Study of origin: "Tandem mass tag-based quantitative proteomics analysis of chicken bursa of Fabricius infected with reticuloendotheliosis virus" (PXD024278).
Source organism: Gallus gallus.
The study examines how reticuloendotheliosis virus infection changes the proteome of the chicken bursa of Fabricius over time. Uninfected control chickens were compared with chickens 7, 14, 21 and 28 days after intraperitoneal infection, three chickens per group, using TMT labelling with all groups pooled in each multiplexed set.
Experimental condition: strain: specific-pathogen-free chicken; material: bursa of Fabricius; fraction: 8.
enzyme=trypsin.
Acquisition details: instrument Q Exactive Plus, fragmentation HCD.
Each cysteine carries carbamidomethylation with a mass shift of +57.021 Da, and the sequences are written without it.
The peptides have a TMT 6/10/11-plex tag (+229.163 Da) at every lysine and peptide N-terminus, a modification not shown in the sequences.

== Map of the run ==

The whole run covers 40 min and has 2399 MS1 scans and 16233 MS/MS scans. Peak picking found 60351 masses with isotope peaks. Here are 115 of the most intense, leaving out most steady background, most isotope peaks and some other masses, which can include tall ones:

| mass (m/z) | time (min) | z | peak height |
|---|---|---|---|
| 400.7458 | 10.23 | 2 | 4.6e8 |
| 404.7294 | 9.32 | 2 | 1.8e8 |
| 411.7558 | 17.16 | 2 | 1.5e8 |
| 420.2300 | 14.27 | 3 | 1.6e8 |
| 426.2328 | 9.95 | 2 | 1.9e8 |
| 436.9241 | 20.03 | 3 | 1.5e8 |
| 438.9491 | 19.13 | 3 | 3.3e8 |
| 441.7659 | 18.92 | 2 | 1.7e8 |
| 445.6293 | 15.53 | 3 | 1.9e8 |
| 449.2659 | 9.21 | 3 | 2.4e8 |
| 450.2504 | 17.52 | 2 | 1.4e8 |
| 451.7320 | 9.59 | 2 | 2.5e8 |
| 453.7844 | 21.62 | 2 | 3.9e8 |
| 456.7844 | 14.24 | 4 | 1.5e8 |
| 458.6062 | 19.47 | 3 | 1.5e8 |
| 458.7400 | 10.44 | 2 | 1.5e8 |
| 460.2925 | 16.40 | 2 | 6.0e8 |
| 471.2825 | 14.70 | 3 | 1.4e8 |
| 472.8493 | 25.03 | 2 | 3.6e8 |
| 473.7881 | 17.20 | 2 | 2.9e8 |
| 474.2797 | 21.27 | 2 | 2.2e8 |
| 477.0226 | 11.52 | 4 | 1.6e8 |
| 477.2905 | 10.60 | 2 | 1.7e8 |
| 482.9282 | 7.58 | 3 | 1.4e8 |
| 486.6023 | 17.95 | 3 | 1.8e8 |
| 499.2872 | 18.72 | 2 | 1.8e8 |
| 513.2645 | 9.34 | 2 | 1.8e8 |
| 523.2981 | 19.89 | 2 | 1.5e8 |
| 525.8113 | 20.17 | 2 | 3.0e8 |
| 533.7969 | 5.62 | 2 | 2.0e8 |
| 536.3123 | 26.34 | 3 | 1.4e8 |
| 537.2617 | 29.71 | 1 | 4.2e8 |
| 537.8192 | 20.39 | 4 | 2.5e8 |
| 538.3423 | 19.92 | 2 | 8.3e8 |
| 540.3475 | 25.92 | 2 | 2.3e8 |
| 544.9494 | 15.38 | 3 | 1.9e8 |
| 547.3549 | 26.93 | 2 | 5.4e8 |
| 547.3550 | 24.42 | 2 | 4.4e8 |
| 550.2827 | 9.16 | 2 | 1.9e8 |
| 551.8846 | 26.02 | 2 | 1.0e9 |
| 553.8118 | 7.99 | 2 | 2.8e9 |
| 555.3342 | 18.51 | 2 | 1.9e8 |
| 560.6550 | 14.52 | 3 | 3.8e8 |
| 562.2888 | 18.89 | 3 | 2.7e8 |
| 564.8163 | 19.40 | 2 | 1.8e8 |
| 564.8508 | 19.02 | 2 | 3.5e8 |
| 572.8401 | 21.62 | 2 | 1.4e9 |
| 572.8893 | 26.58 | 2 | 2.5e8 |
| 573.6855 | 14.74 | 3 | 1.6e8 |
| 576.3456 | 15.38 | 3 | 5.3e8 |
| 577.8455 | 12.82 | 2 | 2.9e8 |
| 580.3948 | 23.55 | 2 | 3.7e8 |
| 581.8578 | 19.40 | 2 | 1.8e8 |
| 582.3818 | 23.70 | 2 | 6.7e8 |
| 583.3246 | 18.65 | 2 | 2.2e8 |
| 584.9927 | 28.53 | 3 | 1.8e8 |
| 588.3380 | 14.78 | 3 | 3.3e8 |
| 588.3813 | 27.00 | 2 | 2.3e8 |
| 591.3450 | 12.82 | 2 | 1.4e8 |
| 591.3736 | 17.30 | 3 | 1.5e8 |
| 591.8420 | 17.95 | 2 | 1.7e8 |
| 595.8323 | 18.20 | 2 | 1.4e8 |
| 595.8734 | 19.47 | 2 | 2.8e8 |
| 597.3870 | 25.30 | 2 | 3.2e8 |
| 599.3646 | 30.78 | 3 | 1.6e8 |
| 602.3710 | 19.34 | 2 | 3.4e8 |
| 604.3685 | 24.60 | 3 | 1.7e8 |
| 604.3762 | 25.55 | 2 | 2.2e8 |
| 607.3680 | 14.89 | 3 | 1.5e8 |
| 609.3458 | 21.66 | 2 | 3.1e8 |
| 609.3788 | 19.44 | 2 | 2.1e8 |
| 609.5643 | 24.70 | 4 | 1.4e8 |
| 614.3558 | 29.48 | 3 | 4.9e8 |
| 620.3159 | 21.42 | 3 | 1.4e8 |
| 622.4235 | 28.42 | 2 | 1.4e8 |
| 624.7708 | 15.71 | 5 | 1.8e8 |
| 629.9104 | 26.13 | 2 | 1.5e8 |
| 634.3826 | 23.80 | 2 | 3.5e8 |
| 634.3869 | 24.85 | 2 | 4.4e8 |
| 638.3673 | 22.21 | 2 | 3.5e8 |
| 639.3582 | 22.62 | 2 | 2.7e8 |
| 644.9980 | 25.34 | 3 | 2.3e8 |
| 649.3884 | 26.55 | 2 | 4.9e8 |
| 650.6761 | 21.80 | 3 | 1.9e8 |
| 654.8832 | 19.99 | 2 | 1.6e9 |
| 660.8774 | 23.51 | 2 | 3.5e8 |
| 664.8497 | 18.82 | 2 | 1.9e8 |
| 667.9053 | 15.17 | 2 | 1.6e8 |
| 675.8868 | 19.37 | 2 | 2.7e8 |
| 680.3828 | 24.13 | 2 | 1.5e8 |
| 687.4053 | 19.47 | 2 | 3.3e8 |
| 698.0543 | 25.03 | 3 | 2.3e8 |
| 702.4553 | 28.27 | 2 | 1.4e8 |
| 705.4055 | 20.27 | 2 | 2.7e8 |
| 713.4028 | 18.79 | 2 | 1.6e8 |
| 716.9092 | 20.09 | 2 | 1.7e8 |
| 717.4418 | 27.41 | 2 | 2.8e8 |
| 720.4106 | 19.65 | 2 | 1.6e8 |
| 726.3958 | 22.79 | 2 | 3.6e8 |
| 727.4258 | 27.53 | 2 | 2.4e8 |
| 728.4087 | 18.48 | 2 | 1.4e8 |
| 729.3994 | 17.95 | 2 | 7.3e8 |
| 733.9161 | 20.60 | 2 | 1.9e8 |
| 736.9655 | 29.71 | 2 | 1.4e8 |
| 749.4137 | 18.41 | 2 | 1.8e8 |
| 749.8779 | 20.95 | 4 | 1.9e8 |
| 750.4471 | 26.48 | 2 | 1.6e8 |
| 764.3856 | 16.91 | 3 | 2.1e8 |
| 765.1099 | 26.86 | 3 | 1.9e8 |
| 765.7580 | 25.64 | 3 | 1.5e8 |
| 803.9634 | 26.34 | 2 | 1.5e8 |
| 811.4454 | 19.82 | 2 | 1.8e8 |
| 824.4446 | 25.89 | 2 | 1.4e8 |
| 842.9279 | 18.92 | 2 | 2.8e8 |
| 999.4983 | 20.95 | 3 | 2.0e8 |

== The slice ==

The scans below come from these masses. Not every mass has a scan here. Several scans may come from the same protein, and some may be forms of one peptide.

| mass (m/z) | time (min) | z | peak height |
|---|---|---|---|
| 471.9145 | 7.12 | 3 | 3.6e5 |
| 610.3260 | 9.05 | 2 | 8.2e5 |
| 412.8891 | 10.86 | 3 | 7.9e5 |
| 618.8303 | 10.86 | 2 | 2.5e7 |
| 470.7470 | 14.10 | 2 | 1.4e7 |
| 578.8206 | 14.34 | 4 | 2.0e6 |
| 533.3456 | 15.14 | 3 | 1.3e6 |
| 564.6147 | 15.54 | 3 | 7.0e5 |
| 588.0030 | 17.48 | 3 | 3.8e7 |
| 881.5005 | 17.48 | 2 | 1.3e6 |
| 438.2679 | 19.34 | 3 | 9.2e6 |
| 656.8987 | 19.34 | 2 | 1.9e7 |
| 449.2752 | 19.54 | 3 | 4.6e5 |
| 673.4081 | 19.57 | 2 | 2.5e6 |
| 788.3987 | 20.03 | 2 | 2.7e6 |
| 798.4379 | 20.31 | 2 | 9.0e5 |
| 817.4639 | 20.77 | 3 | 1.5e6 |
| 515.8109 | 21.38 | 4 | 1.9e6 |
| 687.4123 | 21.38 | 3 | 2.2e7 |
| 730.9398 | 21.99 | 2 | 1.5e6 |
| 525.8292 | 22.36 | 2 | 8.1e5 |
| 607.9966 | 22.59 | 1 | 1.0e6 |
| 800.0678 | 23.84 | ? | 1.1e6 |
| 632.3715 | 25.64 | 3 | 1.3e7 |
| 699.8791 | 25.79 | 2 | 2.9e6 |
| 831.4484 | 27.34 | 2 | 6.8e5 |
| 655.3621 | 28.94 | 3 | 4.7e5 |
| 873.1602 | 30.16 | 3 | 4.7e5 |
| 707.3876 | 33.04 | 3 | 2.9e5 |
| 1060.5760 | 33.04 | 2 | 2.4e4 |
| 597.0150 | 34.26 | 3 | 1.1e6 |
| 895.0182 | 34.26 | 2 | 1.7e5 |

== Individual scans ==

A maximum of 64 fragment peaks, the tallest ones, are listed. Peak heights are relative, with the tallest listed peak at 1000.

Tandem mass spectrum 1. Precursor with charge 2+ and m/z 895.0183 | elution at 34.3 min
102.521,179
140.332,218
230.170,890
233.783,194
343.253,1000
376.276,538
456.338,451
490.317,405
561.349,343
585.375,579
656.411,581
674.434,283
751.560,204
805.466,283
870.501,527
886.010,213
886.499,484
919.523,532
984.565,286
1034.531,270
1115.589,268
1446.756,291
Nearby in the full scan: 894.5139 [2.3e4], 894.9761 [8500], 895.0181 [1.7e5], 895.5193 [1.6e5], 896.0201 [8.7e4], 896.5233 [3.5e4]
Peak identities: [(376.276, "y1"), (490.317, "y2"), (561.349, "y3"), (674.434, "y4"), (805.466, "y5"), (919.523, "y6"), (1034.531, "y7"), (1446.756, "y11"), (343.253, "b1"), (456.338, "b2"), (585.375, "b3"), (656.411, "b4"), (870.501, "b6"), (984.565, "b7"), (1115.589, "b8"), (886.010, "p-H2O^2"), (886.499, "p-NH3^2"), (230.170, "whole tag")]
Top candidate: LIEAVDNMLANK
P(correct): 99%
Protein: EH domain containing 4 (EHD4, F1NV47)

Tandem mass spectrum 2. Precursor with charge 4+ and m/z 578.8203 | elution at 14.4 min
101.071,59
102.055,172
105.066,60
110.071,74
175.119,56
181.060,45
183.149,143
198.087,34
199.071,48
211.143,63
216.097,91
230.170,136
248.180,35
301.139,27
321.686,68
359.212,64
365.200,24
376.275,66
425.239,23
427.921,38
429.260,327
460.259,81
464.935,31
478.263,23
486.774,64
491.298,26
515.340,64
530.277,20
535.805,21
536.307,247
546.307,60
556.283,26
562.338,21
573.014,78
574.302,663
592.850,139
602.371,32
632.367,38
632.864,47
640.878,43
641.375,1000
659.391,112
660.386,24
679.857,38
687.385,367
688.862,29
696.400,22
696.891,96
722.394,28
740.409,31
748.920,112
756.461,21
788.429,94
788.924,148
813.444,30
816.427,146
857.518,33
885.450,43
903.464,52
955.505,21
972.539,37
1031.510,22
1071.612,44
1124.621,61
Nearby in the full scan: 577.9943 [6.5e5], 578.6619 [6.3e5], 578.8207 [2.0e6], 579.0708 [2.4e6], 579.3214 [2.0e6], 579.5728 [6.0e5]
Peak identities: [(175.119, "y1"), (756.461, "y4"), (857.518, "y5"), (429.260, "y5^2"), (972.539, "y6"), (486.774, "y6^2"), (1071.612, "y7"), (536.307, "y7^2"), (592.850, "y8^2"), (641.375, "y9^2"), (427.921, "y9^3"), (748.920, "y11^2"), (813.444, "y12^2"), (359.212, "b1"), (460.259, "b2"), (574.302, "b3"), (687.385, "b4"), (816.427, "b5"), (903.464, "b6"), (1031.510, "b7"), (955.505, "y6-NH3"), (478.263, "y6-NH3^2"), (632.367, "y9-H2O^2"), (632.864, "y9-NH3^2"), (696.400, "y10-H2O^2"), (696.891, "y10-NH3^2"), (740.409, "y11-NH3^2"), (885.450, "b6-H2O"), (546.307, "a3"), (659.391, "a4"), (788.429, "a5"), (183.149, "int PI-CO"), (198.087, "int TN-H2O"), (211.143, "int PI"), (216.097, "int TN"), (425.239, "int PIVD"), (101.071, "immonium Q"), (102.055, "immonium E"), (110.071, "immonium H"), (230.170, "whole tag")]
Top candidate: ETNIESQPIVDTHSKR
P(correct): 99%
Protein: Vimentin (VIM, P09654)

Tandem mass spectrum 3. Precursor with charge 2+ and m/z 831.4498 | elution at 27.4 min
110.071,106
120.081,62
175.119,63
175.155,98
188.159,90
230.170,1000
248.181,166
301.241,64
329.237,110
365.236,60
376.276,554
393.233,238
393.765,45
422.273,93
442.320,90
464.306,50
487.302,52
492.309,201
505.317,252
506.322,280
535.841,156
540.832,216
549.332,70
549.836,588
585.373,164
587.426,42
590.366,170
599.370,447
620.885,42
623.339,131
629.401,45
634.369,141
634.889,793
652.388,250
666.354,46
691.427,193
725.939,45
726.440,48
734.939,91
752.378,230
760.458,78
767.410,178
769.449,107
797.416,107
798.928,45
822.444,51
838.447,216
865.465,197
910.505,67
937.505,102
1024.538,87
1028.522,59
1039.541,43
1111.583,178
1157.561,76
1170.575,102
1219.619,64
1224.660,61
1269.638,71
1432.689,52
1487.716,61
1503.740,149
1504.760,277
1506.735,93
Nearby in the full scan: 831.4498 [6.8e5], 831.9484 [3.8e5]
Peak identities: [(376.276, "y1"), (505.317, "y2"), (634.369, "y3"), (797.416, "y4"), (910.505, "y5"), (1039.541, "y6"), (1170.575, "y7"), (1269.638, "y8"), (393.233, "b1"), (492.309, "b2"), (623.339, "b3"), (752.378, "b4"), (865.465, "b5"), (1028.522, "b6"), (1157.561, "b7"), (487.302, "y2-H2O"), (365.236, "a1"), (464.306, "a2"), (822.444, "p-H2O^2"), (230.170, "whole tag")]
Top candidate: YVMELYEEK
P(correct): 99%
Protein: Centromere-associated protein E (CENPE, A0A8V0Z615)

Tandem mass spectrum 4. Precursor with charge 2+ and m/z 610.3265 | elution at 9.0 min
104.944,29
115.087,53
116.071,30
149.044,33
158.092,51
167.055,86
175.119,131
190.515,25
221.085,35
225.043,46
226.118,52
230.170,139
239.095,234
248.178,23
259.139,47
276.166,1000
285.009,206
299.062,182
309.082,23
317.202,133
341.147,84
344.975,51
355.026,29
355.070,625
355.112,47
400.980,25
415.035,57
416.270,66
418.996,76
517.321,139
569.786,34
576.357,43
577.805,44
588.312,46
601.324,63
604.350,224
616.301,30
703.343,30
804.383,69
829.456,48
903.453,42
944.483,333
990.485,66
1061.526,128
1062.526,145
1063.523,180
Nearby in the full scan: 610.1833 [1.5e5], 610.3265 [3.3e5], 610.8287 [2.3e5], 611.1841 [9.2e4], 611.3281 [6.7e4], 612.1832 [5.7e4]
Peak identities: [(175.119, "y1"), (276.166, "y2"), (616.301, "y5"), (703.343, "y6"), (804.383, "y7"), (903.453, "y8"), (317.202, "b1"), (416.270, "b2"), (517.321, "b3"), (604.350, "b4"), (829.456, "b6"), (944.483, "b7"), (158.092, "y1-NH3"), (259.139, "y2-NH3"), (576.357, "a4"), (601.324, "p-H2O^2"), (226.118, "int PQ"), (341.147, "int PQD"), (230.170, "whole tag")]
Top candidate: SVTSPQDTR
P(correct): 99%
Protein: Phosphomannomutase (PMM2, A0A8V0Z0B1)

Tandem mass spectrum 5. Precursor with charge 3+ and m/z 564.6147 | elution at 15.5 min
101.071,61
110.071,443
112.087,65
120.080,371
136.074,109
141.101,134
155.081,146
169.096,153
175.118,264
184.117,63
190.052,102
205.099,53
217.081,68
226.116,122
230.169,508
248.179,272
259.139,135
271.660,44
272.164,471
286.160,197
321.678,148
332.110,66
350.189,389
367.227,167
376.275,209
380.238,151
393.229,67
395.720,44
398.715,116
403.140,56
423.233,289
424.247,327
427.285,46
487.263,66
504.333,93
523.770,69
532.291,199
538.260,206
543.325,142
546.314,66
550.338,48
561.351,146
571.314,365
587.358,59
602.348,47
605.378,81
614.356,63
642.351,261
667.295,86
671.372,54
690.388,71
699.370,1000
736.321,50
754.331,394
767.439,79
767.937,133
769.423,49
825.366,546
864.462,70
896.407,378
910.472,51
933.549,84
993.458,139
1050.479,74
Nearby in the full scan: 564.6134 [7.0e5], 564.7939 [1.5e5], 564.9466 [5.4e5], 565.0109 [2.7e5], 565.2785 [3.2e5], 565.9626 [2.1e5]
Peak identities: [(175.118, "y1"), (423.233, "y3"), (538.260, "y4"), (667.295, "y5"), (754.331, "y6"), (825.366, "y7"), (896.407, "y8"), (993.458, "y9"), (1050.479, "y10"), (367.227, "b1"), (184.117, "b1^2"), (424.247, "b2"), (571.314, "b3"), (286.160, "b3^2"), (642.351, "b4"), (321.678, "b4^2"), (699.370, "b5"), (350.189, "b5^2"), (398.715, "b6^2"), (259.139, "y2-NH3"), (736.321, "y6-H2O"), (543.325, "a3"), (614.356, "a4"), (141.101, "int PA-CO"), (155.081, "int GP"), (169.096, "int PA"), (217.081, "int SE"), (226.116, "int AGP"), (403.140, "int ASED"), (110.071, "immonium H"), (112.087, "immonium R-NH3"), (120.080, "immonium F"), (230.169, "whole tag")]
Top candidate: HGFAGPAASEDFTR
P(correct): 99%
Protein: DAB2 interacting protein (DAB2IP, A0A8V1A5A8)

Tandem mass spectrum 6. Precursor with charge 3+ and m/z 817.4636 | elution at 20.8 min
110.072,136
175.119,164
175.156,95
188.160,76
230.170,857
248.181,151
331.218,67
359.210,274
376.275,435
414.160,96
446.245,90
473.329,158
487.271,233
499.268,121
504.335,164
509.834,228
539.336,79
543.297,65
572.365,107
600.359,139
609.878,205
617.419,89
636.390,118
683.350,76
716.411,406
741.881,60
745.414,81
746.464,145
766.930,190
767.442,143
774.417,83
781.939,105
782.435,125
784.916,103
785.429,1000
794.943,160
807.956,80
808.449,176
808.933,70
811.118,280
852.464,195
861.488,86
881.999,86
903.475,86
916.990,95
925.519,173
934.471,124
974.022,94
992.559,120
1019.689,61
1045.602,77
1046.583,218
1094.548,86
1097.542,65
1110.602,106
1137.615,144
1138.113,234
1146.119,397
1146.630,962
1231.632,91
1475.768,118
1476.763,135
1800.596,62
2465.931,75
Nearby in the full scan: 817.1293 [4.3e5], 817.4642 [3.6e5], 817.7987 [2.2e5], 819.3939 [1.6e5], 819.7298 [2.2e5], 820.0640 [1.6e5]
Peak identities: [(376.275, "y1"), (504.335, "y2"), (617.419, "y3"), (746.464, "y4"), (861.488, "y5"), (609.878, "y6^2"), (781.939, "y9^2"), (881.999, "y11^2"), (925.519, "y12^2"), (359.210, "b1"), (487.271, "b2"), (600.359, "b3"), (774.417, "b5"), (1231.632, "b9"), (794.943, "b10^2"), (852.464, "b11^2"), (916.990, "b12^2"), (331.218, "a1"), (572.365, "a3"), (811.118, "p-H2O^3"), (230.170, "whole tag"), (782.435, "y9^2 13C")]
Top candidate: EQISSISQEKDELQK with an M+1 precursor
P(correct): 99%
Protein: Centromere-associated protein E (CENPE, A0A8V0Z615)

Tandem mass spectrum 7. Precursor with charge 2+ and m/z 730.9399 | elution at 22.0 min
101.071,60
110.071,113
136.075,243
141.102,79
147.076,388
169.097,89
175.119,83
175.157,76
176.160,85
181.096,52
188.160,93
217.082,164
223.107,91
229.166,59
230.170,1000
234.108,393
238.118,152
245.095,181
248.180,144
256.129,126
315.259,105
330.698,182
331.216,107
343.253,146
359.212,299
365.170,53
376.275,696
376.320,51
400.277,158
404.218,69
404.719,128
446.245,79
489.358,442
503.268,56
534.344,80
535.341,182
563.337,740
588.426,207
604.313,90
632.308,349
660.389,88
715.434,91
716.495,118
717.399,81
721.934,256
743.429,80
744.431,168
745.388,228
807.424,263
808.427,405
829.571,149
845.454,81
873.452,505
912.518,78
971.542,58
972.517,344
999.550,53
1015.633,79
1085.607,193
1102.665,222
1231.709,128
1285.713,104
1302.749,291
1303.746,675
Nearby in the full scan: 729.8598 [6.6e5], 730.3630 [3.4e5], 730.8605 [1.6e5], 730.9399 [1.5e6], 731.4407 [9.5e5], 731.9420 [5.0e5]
Peak identities: [(376.275, "y1"), (489.358, "y2"), (588.426, "y3"), (716.495, "y4"), (829.571, "y5"), (1015.633, "y7"), (1102.665, "y8"), (359.212, "b1"), (446.245, "b2"), (503.268, "b3"), (632.308, "b4"), (745.388, "b5"), (873.452, "b6"), (972.517, "b7"), (1085.607, "b8"), (331.216, "a1"), (604.313, "a4"), (717.399, "a5"), (845.454, "a6"), (721.934, "p-H2O^2"), (101.071, "immonium Q"), (230.170, "whole tag")]
Top candidate: ESGELQVLK
P(correct): 99%
Protein: Centromere-associated protein E (CENPE, A0A8V0Z615)

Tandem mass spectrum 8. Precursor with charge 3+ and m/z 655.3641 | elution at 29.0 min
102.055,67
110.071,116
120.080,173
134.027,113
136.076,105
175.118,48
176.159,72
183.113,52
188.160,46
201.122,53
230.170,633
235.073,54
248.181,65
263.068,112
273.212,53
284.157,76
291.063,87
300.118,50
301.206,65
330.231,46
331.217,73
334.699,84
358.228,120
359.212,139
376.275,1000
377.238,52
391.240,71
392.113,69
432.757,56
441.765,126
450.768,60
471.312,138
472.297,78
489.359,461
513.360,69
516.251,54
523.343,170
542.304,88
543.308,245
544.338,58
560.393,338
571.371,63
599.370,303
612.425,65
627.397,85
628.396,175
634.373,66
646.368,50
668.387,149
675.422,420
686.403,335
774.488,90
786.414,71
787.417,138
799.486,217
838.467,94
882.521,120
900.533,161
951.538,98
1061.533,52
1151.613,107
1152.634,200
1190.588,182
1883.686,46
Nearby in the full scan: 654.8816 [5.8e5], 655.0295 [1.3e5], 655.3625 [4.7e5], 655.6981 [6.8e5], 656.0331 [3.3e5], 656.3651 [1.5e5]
Peak identities: [(376.275, "y1"), (489.359, "y2"), (560.393, "y3"), (675.422, "y4"), (774.488, "y5"), (358.228, "b1"), (471.312, "b2"), (599.370, "b3"), (686.403, "b4"), (799.486, "b5"), (900.533, "b6"), (668.387, "b4-H2O"), (882.521, "b6-H2O"), (330.231, "a1"), (571.371, "a3"), (183.113, "int SL-H2O"), (201.122, "int SL"), (102.055, "immonium E"), (230.170, "whole tag")]
Top candidate: QIQSLTCEVDALK with an M+1 precursor
P(correct): 90%
Protein: Vimentin (VIM, P09654)

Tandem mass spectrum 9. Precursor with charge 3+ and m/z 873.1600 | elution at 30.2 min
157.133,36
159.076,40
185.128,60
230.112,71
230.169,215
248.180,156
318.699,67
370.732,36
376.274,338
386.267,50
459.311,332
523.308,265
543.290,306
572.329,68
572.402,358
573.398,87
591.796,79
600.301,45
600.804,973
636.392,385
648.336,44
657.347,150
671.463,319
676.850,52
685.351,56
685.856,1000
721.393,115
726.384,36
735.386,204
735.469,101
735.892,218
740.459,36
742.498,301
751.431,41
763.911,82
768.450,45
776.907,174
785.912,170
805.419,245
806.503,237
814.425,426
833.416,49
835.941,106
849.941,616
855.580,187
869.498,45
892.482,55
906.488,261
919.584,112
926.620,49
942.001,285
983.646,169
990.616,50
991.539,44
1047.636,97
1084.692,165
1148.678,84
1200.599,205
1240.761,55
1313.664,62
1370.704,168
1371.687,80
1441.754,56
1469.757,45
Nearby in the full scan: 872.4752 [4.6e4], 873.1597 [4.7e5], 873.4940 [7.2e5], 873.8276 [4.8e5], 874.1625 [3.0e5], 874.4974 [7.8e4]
Peak identities: [(376.274, "y1"), (523.308, "y2"), (636.392, "y3"), (318.699, "y3^2"), (735.469, "y4"), (806.503, "y5"), (919.584, "y6"), (990.616, "y7"), (1047.636, "y8"), (1148.678, "y9"), (386.267, "b1"), (572.329, "b3"), (768.450, "b5"), (869.498, "b6"), (543.290, "b8^2"), (1200.599, "b9"), (600.804, "b9^2"), (1313.664, "b10"), (657.347, "b10^2"), (1370.704, "b11"), (685.856, "b11^2"), (1469.757, "b12"), (735.386, "b12^2"), (785.912, "b13^2"), (814.425, "b14^2"), (849.941, "b15^2"), (906.488, "b16^2"), (942.001, "b17^2"), (991.539, "b18^2"), (459.311, "y2-CH4SO"), (671.463, "y4-CH4SO"), (742.498, "y5-CH4SO"), (855.580, "y6-CH4SO"), (926.620, "y7-CH4SO"), (983.646, "y8-CH4SO"), (1084.692, "y9-CH4SO"), (751.431, "b5-NH3"), (591.796, "b9-H2O^2"), (648.336, "b10-H2O^2"), (676.850, "b11-H2O^2"), (726.384, "b12-H2O^2"), (776.907, "b13-H2O^2"), (805.419, "b14-H2O^2"), (740.459, "a5"), (157.133, "int AL-CO"), (159.076, "int TG"), (185.128, "int AL"), (230.112, "int TGA"), (230.169, "whole tag"), (735.892, "b12^2 13C")]
Top candidate: RGEPVTTDDLGVTGALAVLM[+15.9949]K
P(correct): 99%
Protein: C-1-tetrahydrofolate synthase, cytoplasmic (MTHFD1, A0A8V0Z3G2)

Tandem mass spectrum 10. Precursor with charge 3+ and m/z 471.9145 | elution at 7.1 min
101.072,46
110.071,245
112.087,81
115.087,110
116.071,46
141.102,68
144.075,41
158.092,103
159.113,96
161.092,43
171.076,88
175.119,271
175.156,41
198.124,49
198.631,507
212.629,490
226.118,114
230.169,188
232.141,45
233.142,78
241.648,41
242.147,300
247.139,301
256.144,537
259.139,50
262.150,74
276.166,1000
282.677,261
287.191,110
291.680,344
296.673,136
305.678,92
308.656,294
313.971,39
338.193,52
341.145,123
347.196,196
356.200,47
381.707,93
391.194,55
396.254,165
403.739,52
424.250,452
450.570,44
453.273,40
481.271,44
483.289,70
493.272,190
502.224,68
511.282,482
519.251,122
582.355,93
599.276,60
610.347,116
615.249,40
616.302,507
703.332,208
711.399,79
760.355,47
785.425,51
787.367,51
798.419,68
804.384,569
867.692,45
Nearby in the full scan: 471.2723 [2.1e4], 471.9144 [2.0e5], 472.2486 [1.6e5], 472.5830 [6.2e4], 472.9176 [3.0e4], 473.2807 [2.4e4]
Relative to scan 4, the neutral mass is about 194.08 Da heavier. The peaks in common include scan 4's y1, y2, y5, y6 and y7. Shifted by that mass: scan 4's b1 to 511.282 (b3 here), b2 to 610.347 (b4 here), b3 to 711.399 (b5 here).
Peak identities: [(175.119, "y1"), (276.166, "y2"), (391.194, "y3"), (519.251, "y4"), (616.302, "y5"), (308.656, "y5^2"), (703.332, "y6"), (804.384, "y7"), (287.191, "b1"), (424.250, "b2"), (212.629, "b2^2"), (511.282, "b3"), (256.144, "b3^2"), (610.347, "b4"), (305.678, "b4^2"), (711.399, "b5"), (356.200, "b5^2"), (158.092, "y1-NH3"), (259.139, "y2-NH3"), (502.224, "y4-NH3"), (599.276, "y5-NH3"), (493.272, "b3-H2O"), (247.139, "b3-H2O^2"), (296.673, "b4-H2O^2"), (347.196, "b5-H2O^2"), (396.254, "a2"), (483.289, "a3"), (582.355, "a4"), (198.124, "int PQ-CO"), (226.118, "int PQ"), (341.145, "int PQD"), (101.072, "immonium Q"), (110.071, "immonium H"), (112.087, "immonium R-NH3"), (230.169, "whole tag")]
Top candidate: GHSVTSPQDTR
P(correct): 99%
Protein: Phosphomannomutase (PMM2, A0A8V0Z0B1)

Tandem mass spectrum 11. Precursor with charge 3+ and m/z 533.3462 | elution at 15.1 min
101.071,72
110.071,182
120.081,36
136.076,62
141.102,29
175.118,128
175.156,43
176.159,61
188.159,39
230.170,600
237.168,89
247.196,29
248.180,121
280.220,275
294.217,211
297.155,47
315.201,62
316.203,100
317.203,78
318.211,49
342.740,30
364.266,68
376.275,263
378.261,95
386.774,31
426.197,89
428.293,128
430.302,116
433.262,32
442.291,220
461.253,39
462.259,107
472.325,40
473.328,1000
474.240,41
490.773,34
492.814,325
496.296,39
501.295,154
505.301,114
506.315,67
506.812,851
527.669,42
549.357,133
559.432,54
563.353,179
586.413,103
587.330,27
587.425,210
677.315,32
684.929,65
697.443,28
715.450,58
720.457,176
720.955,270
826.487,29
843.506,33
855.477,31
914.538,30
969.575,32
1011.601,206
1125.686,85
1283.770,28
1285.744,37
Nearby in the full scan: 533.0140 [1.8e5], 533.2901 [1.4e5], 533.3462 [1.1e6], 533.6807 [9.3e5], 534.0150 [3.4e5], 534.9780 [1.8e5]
Peak identities: [(376.275, "y1"), (473.328, "y2"), (237.168, "y2^2"), (586.413, "y3"), (715.450, "y4"), (843.506, "y5"), (914.538, "y6"), (1011.601, "y7"), (587.425, "b1"), (294.217, "b1^2"), (342.740, "b2^2"), (378.261, "b3^2"), (442.291, "b4^2"), (506.812, "b5^2"), (563.353, "b6^2"), (697.443, "y4-H2O"), (826.487, "y5-NH3"), (559.432, "a1"), (527.669, "p-NH3^3"), (297.155, "int PAQ"), (426.197, "int PAQE"), (101.071, "immonium Q"), (230.170, "whole tag")]
Top candidate: KPAQEIPK
P(correct): 99%
Protein: Establishment of sister chromatid cohesion N-acetyltransferase 1 (ESCO1, A0A8V0XRI7)

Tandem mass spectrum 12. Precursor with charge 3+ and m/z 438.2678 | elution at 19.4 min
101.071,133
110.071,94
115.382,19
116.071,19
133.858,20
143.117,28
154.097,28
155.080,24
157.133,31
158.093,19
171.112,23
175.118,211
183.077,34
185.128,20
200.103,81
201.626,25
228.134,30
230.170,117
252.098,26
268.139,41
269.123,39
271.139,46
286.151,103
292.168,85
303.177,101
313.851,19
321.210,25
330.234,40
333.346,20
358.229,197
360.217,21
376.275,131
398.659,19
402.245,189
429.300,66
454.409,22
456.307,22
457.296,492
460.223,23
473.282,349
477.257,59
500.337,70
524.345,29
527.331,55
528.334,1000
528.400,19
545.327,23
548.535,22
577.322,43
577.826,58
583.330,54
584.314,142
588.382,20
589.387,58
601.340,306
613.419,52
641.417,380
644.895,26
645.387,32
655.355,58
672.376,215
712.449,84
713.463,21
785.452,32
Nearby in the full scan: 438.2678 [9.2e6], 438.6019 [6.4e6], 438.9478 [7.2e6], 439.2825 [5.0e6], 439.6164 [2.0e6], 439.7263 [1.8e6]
Peak identities: [(175.118, "y1"), (303.177, "y2"), (402.245, "y3"), (201.626, "y3^2"), (473.282, "y4"), (601.340, "y5"), (672.376, "y6"), (358.229, "b2"), (457.296, "b3"), (528.334, "b4"), (641.417, "b5"), (712.449, "b6"), (158.093, "y1-NH3"), (286.151, "y2-NH3"), (584.314, "y5-NH3"), (655.355, "y6-NH3"), (330.234, "a2"), (429.300, "a3"), (500.337, "a4"), (613.419, "a5"), (143.117, "int AV-CO"), (157.133, "int AL-CO"), (171.112, "int AV"), (185.128, "int AL"), (200.103, "int AQ"), (228.134, "int VQ"), (271.139, "int AQA"), (101.071, "immonium Q"), (230.170, "whole tag")]
Top candidate: GAVALAQAVQR
P(correct): 99%
Protein: C-1-tetrahydrofolate synthase, cytoplasmic (MTHFD1, A0A8V0Z3G2)

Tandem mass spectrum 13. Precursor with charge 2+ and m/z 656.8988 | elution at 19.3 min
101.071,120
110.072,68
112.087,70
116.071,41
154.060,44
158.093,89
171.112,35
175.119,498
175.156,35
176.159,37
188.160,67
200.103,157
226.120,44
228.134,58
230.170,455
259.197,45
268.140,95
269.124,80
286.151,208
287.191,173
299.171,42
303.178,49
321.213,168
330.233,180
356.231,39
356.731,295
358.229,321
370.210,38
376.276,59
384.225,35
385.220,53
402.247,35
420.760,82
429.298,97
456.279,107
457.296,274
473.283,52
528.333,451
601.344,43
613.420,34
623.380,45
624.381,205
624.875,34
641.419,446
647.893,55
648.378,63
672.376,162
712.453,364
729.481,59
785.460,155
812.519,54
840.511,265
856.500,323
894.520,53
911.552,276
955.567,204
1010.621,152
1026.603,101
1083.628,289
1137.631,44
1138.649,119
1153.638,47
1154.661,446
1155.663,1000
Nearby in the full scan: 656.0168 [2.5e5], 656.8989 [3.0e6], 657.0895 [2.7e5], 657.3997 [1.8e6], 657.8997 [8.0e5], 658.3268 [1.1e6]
Same neutral mass as scan 12, at another charge and at about the same time. Shared peaks include that scan's b5, b6, y1, y2, y3, y4, y5 and y6.
Peak identities: [(175.119, "y1"), (303.178, "y2"), (402.247, "y3"), (473.283, "y4"), (601.344, "y5"), (672.376, "y6"), (785.460, "y7"), (856.500, "y8"), (955.567, "y9"), (1026.603, "y10"), (287.191, "b1"), (358.229, "b2"), (457.296, "b3"), (528.333, "b4"), (641.419, "b5"), (712.453, "b6"), (840.511, "b7"), (911.552, "b8"), (1010.621, "b9"), (158.093, "y1-NH3"), (286.151, "y2-NH3"), (385.220, "y3-NH3"), (894.520, "b8-NH3"), (259.197, "a1"), (330.233, "a2"), (429.298, "a3"), (613.420, "a5"), (812.519, "a7"), (647.893, "p-H2O^2"), (648.378, "p-NH3^2"), (171.112, "int AV"), (200.103, "int AQ"), (228.134, "int VQ"), (299.171, "int QAV"), (370.210, "int AQAV"), (384.225, "int ALAQ"), (101.071, "immonium Q"), (112.087, "immonium R-NH3"), (230.170, "whole tag")]
Top candidate: GAVALAQAVQR
P(correct): 99%
Protein: C-1-tetrahydrofolate synthase, cytoplasmic (MTHFD1, A0A8V0Z3G2)

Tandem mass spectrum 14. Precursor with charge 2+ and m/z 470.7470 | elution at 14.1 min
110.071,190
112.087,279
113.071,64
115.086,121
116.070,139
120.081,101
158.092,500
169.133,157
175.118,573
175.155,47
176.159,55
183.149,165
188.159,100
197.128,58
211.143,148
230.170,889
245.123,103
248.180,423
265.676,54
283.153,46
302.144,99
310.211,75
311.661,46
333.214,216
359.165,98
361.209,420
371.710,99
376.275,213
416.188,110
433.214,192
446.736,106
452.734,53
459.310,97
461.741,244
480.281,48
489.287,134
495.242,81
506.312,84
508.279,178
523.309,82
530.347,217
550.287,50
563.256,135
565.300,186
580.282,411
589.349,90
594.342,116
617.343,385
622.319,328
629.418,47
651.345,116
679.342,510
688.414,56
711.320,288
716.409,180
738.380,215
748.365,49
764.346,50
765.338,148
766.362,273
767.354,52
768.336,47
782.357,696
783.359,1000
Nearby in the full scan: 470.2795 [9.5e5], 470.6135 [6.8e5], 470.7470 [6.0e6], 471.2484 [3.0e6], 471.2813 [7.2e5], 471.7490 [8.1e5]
Peak identities: [(175.118, "y1"), (433.214, "y5"), (580.282, "y6"), (361.209, "b1"), (508.279, "b2"), (565.300, "b3"), (622.319, "b4"), (679.342, "b5"), (158.092, "y1-NH3"), (245.123, "y2-NH3"), (302.144, "y3-NH3"), (359.165, "y4-NH3"), (416.188, "y5-NH3"), (563.256, "y6-NH3"), (748.365, "b6-H2O"), (333.214, "a1"), (480.281, "a2"), (651.345, "a5"), (461.741, "p-H2O^2"), (112.087, "immonium R-NH3"), (120.081, "immonium F"), (230.170, "whole tag")]
Top candidate: MFGGGSR
P(correct): 99%
Protein: Vimentin (VIM, P09654)

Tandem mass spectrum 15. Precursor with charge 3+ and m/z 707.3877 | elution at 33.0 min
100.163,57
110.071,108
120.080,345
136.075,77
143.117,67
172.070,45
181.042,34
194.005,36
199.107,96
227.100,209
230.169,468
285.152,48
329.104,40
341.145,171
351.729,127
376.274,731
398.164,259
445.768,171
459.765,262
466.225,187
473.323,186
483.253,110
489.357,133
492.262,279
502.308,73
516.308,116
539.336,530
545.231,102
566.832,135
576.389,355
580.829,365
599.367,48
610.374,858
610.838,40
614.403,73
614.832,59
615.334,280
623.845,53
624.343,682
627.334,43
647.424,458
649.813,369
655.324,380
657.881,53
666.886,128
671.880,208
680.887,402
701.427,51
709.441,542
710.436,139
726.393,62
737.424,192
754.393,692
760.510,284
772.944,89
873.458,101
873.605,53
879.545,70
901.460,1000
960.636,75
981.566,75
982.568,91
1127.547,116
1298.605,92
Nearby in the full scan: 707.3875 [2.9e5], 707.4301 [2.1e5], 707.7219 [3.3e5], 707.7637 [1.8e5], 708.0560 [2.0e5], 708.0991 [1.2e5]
Peak identities: [(376.274, "y1"), (539.336, "y2"), (610.374, "y3"), (709.441, "y4"), (879.545, "y6"), (492.262, "b2"), (655.324, "b3"), (754.393, "b4"), (901.460, "b5"), (1127.547, "b7"), (627.334, "a3"), (726.393, "a4"), (172.070, "int NG"), (199.107, "int PE-CO"), (227.100, "int PE"), (285.152, "int NGL"), (341.145, "int PEN"), (398.164, "int PENG"), (120.080, "immonium F"), (136.075, "immonium Y"), (230.169, "whole tag")]
Top candidate: FDYVFPENGLVAYK
P(correct): 99%
Protein: Phosphomannomutase (PMM2, A0A8V0Z0B1)

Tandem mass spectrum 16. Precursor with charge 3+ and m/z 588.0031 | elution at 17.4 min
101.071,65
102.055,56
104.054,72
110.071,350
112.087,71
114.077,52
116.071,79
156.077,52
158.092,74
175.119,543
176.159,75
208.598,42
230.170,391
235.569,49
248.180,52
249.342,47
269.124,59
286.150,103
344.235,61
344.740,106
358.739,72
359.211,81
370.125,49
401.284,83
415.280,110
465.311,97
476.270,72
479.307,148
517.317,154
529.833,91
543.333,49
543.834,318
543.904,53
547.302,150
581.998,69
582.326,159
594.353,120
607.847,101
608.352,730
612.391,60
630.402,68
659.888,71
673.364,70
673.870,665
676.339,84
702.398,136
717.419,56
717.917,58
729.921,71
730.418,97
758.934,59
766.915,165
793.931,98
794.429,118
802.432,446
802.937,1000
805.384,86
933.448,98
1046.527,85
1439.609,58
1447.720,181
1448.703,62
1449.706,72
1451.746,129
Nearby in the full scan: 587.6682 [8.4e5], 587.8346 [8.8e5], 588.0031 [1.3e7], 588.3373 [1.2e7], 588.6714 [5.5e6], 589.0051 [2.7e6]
Peak identities: [(175.119, "y1"), (547.302, "y4"), (676.339, "y5"), (805.384, "y6"), (933.448, "y7"), (1046.527, "y8"), (702.398, "y9^2"), (359.211, "b1"), (358.739, "b2^2"), (415.280, "b3^2"), (479.307, "b4^2"), (543.834, "b5^2"), (608.352, "b6^2"), (673.870, "b7^2"), (730.418, "b8^2"), (158.092, "y1-NH3"), (286.150, "y2-NH3"), (581.998, "p-H2O^3"), (582.326, "p-NH3^3"), (101.071, "immonium Q"), (102.055, "immonium E"), (104.054, "immonium M"), (112.087, "immonium R-NH3"), (230.170, "whole tag")]
Top candidate: EKLQEEMLQR
P(correct): 99%
Protein: Vimentin (VIM, P09654)

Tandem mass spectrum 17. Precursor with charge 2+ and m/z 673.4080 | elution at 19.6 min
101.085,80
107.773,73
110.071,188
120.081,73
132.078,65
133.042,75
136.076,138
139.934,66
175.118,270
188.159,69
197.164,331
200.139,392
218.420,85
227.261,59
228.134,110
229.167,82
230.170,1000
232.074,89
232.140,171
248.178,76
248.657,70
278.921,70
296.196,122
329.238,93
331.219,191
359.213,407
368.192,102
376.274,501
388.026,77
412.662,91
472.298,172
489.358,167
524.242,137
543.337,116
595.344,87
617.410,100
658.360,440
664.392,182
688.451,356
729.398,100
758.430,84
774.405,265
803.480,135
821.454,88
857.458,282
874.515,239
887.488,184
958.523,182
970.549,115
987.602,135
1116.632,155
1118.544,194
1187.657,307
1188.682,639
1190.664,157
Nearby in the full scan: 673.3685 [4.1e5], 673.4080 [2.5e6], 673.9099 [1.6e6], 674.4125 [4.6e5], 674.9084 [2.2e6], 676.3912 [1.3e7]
Peak identities: [(376.274, "y1"), (489.358, "y2"), (617.410, "y3"), (688.451, "y4"), (803.480, "y5"), (874.515, "y6"), (987.602, "y7"), (359.213, "b1"), (472.298, "b2"), (543.337, "b3"), (658.360, "b4"), (729.398, "b5"), (857.458, "b6"), (970.549, "b7"), (331.219, "a1"), (664.392, "p-H2O^2"), (230.170, "whole tag")]
Top candidate: ELADAQLK
P(correct): 99%
Protein: Centromere-associated protein E (CENPE, A0A8V0Z615)

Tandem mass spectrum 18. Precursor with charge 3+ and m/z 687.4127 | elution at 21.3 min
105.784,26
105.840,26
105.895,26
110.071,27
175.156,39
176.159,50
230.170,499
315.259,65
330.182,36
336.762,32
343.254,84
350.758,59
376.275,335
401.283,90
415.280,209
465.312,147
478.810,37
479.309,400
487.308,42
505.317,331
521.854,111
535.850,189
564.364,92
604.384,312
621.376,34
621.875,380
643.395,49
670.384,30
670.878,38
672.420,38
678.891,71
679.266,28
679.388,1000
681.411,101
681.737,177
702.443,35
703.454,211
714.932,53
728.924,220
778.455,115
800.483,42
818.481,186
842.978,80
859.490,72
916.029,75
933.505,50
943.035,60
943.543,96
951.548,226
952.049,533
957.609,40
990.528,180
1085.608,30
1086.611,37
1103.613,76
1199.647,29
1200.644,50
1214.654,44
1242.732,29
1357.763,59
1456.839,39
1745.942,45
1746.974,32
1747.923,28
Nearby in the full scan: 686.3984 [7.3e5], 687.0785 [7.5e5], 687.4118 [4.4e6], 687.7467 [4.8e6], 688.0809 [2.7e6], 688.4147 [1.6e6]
Peak identities: [(376.275, "y1"), (505.317, "y2"), (604.384, "y3"), (703.454, "y4"), (818.481, "y5"), (933.505, "y6"), (990.528, "y7"), (1103.613, "y8"), (859.490, "y11^2"), (343.254, "b1"), (350.758, "b2^2"), (415.280, "b3^2"), (957.609, "b4"), (479.309, "b4^2"), (535.850, "b5^2"), (564.364, "b6^2"), (1242.732, "b7"), (621.875, "b7^2"), (1357.763, "b8"), (679.388, "b8^2"), (1456.839, "b9"), (728.924, "b9^2"), (778.455, "b10^2"), (842.978, "b11^2"), (487.308, "y2-H2O"), (1085.608, "y8-H2O"), (1214.654, "y9-NH3"), (670.384, "b8-H2O^2"), (670.878, "b8-NH3^2"), (315.259, "a1"), (681.411, "p-H2O^3"), (681.737, "p-NH3^3"), (230.170, "whole tag"), (1086.611, "y8-H2O 13C")]
Top candidate: IKEQLGDDVVEK
P(correct): 99%
Protein: Phosphomannomutase (PMM2, A0A8V0Z0B1)

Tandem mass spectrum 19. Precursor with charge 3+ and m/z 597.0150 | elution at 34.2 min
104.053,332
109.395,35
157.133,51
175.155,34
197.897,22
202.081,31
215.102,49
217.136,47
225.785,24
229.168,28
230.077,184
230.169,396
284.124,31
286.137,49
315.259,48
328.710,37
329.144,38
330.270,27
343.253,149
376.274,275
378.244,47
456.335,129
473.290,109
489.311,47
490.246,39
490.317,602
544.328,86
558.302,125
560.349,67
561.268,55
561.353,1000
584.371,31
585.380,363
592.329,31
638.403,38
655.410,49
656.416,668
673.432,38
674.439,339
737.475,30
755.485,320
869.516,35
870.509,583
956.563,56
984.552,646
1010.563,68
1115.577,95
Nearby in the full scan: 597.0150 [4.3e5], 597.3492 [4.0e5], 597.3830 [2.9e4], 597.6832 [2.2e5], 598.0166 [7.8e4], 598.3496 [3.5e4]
Same neutral mass as scan 1, in a different charge state and at about the same time. The peaks in common include that scan's b3, b4, b6, b7, y1, y2, y3 and y4.
Peak identities: [(376.274, "y1"), (490.317, "y2"), (561.353, "y3"), (674.439, "y4"), (343.253, "b1"), (456.335, "b2"), (585.380, "b3"), (656.416, "b4"), (755.485, "b5"), (870.509, "b6"), (984.552, "b7"), (473.290, "y2-NH3"), (544.328, "y3-NH3"), (558.302, "y8-H2O^2"), (638.403, "b4-H2O"), (737.475, "b5-H2O"), (315.259, "a1"), (956.563, "a7"), (202.081, "int DN-CO"), (215.102, "int VD"), (230.077, "int DN"), (286.137, "int AVD"), (329.144, "int VDN"), (104.053, "immonium M"), (230.169, "whole tag")]
Top candidate: LIEAVDNMLANK
P(correct): 99%
Protein: EH domain containing 4 (EHD4, F1NV47)

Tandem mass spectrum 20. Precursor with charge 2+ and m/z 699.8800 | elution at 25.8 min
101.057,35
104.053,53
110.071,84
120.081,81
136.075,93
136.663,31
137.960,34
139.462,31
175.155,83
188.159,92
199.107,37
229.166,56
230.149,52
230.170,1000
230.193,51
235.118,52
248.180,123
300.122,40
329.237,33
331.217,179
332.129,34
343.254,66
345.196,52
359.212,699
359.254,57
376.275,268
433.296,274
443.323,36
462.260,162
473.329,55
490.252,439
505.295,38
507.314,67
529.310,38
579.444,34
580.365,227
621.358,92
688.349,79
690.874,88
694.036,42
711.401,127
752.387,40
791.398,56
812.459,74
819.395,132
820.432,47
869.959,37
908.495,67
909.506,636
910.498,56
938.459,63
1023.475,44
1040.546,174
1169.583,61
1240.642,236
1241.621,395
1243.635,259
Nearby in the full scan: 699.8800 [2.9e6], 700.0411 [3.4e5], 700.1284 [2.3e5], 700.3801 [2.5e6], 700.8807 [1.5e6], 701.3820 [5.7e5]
Peak identities: [(376.275, "y1"), (433.296, "y2"), (580.365, "y3"), (711.401, "y4"), (812.459, "y5"), (909.506, "y6"), (1040.546, "y7"), (359.212, "b1"), (490.252, "b2"), (688.349, "b4"), (819.395, "b5"), (1023.475, "b7"), (331.217, "a1"), (462.260, "a2"), (791.398, "a5"), (690.874, "p-H2O^2"), (199.107, "int PT"), (104.053, "immonium M"), (120.081, "immonium F"), (230.170, "whole tag")]
Top candidate: EMPTMFGK
P(correct): 99%
Protein: EH domain containing 4 (EHD4, F1NV47)

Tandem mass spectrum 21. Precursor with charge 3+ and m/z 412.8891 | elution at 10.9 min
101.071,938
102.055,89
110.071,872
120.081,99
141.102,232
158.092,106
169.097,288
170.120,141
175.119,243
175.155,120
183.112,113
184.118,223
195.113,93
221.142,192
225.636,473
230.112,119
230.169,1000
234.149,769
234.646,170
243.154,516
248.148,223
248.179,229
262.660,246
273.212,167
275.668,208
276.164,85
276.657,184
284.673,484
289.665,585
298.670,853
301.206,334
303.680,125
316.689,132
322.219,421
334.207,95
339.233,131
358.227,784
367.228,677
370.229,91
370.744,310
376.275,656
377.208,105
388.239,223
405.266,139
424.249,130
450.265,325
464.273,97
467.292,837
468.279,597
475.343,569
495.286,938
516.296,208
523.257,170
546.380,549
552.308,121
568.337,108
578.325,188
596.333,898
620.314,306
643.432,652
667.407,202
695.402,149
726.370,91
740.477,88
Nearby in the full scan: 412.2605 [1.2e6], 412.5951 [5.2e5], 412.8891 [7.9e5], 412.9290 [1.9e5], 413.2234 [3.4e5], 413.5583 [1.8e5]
Peak identities: [(175.119, "y1"), (523.257, "y4"), (620.314, "y5"), (301.206, "b1"), (388.239, "b2"), (516.296, "b3"), (158.092, "y1-NH3"), (370.229, "b2-H2O"), (273.212, "a1"), (101.071, "immonium Q"), (120.081, "immonium F"), (230.169, "whole tag")]
Top candidate: ASQTPSNFR
P(correct): 90%
Protein: C-1-tetrahydrofolate synthase, cytoplasmic (MTHFD1, A0A8V0Z3G2)

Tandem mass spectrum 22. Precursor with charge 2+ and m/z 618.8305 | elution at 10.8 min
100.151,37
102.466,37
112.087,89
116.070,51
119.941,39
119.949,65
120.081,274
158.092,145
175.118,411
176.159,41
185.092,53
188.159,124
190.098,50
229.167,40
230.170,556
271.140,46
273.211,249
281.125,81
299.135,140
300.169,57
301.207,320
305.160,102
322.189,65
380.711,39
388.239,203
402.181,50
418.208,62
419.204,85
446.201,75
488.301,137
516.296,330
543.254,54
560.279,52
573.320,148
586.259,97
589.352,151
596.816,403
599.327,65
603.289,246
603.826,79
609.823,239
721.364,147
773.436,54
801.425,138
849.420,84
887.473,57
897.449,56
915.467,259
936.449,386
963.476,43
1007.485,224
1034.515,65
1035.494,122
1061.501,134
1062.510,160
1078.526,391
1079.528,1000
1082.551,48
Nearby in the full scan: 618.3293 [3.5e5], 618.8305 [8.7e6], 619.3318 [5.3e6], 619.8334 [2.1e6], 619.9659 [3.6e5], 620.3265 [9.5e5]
The same neutral mass as scan 21, at another charge and at about the same time. Recurring here: that scan's b1, b2, b3 and y1.
Peak identities: [(175.118, "y1"), (322.189, "y2"), (721.364, "y6"), (849.420, "y7"), (936.449, "y8"), (301.207, "b1"), (388.239, "b2"), (516.296, "b3"), (801.425, "b6"), (915.467, "b7"), (158.092, "y1-NH3"), (305.160, "y2-NH3"), (419.204, "y3-NH3"), (603.289, "y5-NH3"), (599.327, "b4-H2O"), (897.449, "b7-H2O"), (273.211, "a1"), (488.301, "a3"), (773.436, "a6"), (887.473, "a7"), (609.823, "p-H2O^2"), (185.092, "int PS"), (281.125, "int PSN-H2O"), (299.135, "int PSN"), (446.201, "int PSNF"), (112.087, "immonium R-NH3"), (120.081, "immonium F"), (230.170, "whole tag")]
Top candidate: ASQTPSNFR
P(correct): 99%
Protein: C-1-tetrahydrofolate synthase, cytoplasmic (MTHFD1, A0A8V0Z3G2)

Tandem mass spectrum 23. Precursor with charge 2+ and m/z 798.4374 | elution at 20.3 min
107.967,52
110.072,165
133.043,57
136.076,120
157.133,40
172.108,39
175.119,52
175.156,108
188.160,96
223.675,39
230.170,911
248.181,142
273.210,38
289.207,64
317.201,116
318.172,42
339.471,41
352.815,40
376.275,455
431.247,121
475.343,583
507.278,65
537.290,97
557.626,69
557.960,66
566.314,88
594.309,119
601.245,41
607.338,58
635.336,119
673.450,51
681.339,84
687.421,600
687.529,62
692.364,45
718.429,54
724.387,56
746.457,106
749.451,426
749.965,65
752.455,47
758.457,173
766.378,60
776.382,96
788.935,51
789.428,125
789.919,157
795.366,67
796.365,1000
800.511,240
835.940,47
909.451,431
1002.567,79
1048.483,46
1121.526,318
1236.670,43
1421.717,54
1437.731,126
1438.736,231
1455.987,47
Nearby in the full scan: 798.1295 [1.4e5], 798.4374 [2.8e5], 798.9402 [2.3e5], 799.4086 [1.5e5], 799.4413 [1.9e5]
Peak identities: [(376.275, "y1"), (475.343, "y2"), (687.421, "y4"), (800.511, "y5"), (1002.567, "y7"), (317.201, "b1"), (431.247, "b2"), (594.309, "b3"), (681.339, "b4"), (796.365, "b5"), (909.451, "b6"), (1121.526, "b8"), (289.207, "a1"), (566.314, "a3"), (789.428, "p-H2O^2"), (789.919, "p-NH3^2"), (136.076, "immonium Y"), (230.170, "whole tag")]
Top candidate: SNYSDIPDVK
P(correct): 99%
Protein: Leucine rich repeat containing 8 VRAC subunit B (LOC107056693, E1BZK2)

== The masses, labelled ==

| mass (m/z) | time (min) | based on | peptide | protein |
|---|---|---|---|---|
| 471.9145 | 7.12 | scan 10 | GHSVTSPQDTR | PMM2 |
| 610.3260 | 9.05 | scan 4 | SVTSPQDTR | PMM2 |
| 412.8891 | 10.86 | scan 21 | ASQTPSNFR | MTHFD1 |
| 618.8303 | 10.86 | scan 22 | ASQTPSNFR | MTHFD1 |
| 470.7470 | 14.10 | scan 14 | MFGGGSR | VIM |
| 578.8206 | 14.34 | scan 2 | ETNIESQPIVDTHSKR | VIM |
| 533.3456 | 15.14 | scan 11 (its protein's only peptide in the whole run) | KPAQEIPK | ESCO1 (rests on one peptide) |
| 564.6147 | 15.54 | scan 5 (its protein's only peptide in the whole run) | HGFAGPAASEDFTR | DAB2IP (rests on one peptide) |
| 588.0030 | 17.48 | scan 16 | EKLQEEMLQR | VIM |
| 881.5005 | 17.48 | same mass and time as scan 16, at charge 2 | EKLQEEMLQR | VIM |
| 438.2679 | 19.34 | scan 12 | GAVALAQAVQR | MTHFD1 |
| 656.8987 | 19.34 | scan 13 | GAVALAQAVQR | MTHFD1 |
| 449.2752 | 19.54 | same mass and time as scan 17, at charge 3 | ELADAQLK | CENPE |
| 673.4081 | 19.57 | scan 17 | ELADAQLK | CENPE |
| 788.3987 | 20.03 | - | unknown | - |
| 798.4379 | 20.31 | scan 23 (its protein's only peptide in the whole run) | SNYSDIPDVK | Leucine rich repeat containing 8 VRAC subunit B (E1BZK2) (rests on one peptide) |
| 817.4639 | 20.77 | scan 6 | EQISSISQEKDELQK with an M+1 precursor | CENPE |
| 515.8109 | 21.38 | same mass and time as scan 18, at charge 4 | IKEQLGDDVVEK | PMM2 |
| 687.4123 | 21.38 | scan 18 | IKEQLGDDVVEK | PMM2 |
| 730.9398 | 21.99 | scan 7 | ESGELQVLK | CENPE |
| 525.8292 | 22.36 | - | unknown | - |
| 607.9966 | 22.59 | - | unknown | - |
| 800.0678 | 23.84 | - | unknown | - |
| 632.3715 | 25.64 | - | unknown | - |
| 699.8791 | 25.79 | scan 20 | EMPTMFGK | EHD4 |
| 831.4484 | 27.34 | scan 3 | YVMELYEEK | CENPE |
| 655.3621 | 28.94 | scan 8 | QIQSLTCEVDALK with an M+1 precursor | VIM |
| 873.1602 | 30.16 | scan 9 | RGEPVTTDDLGVTGALAVLM[+15.9949]K | MTHFD1 |
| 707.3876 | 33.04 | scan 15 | FDYVFPENGLVAYK | PMM2 |
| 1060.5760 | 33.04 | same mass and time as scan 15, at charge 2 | FDYVFPENGLVAYK | PMM2 |
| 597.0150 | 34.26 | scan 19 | LIEAVDNMLANK | EHD4 |
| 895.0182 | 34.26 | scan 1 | LIEAVDNMLANK | EHD4 |

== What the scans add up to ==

- Scans 1, 19 and 20: 2 peptides of EH domain containing 4 (EHD4, F1NV47). These scans cover residues 321-328 and 382-393 of its 542 residues.
- Scans 2, 8, 14 and 16: 4 peptides of Vimentin (VIM, P09654). These scans cover residues 14-20, 181-190, 316-328 and 419-434 of its 460 residues.
- Scans 3, 6, 7 and 17: 4 peptides of Centromere-associated protein E (CENPE, A0A8V0Z615). These scans cover residues 834-841, 1081-1089, 1546-1560 and 1722-1730 of its 2228 residues.
- Scans 4, 10, 15 and 18: 4 peptides of Phosphomannomutase (PMM2, A0A8V0Z0B1). These scans cover residues 85-110 and 261-271 of its 279 residues.
- Scans 9, 12, 13, 21 and 22: 3 peptides of C-1-tetrahydrofolate synthase, cytoplasmic (MTHFD1, A0A8V0Z3G2). These scans cover residues 598-618 and 796-815 of its 937 residues.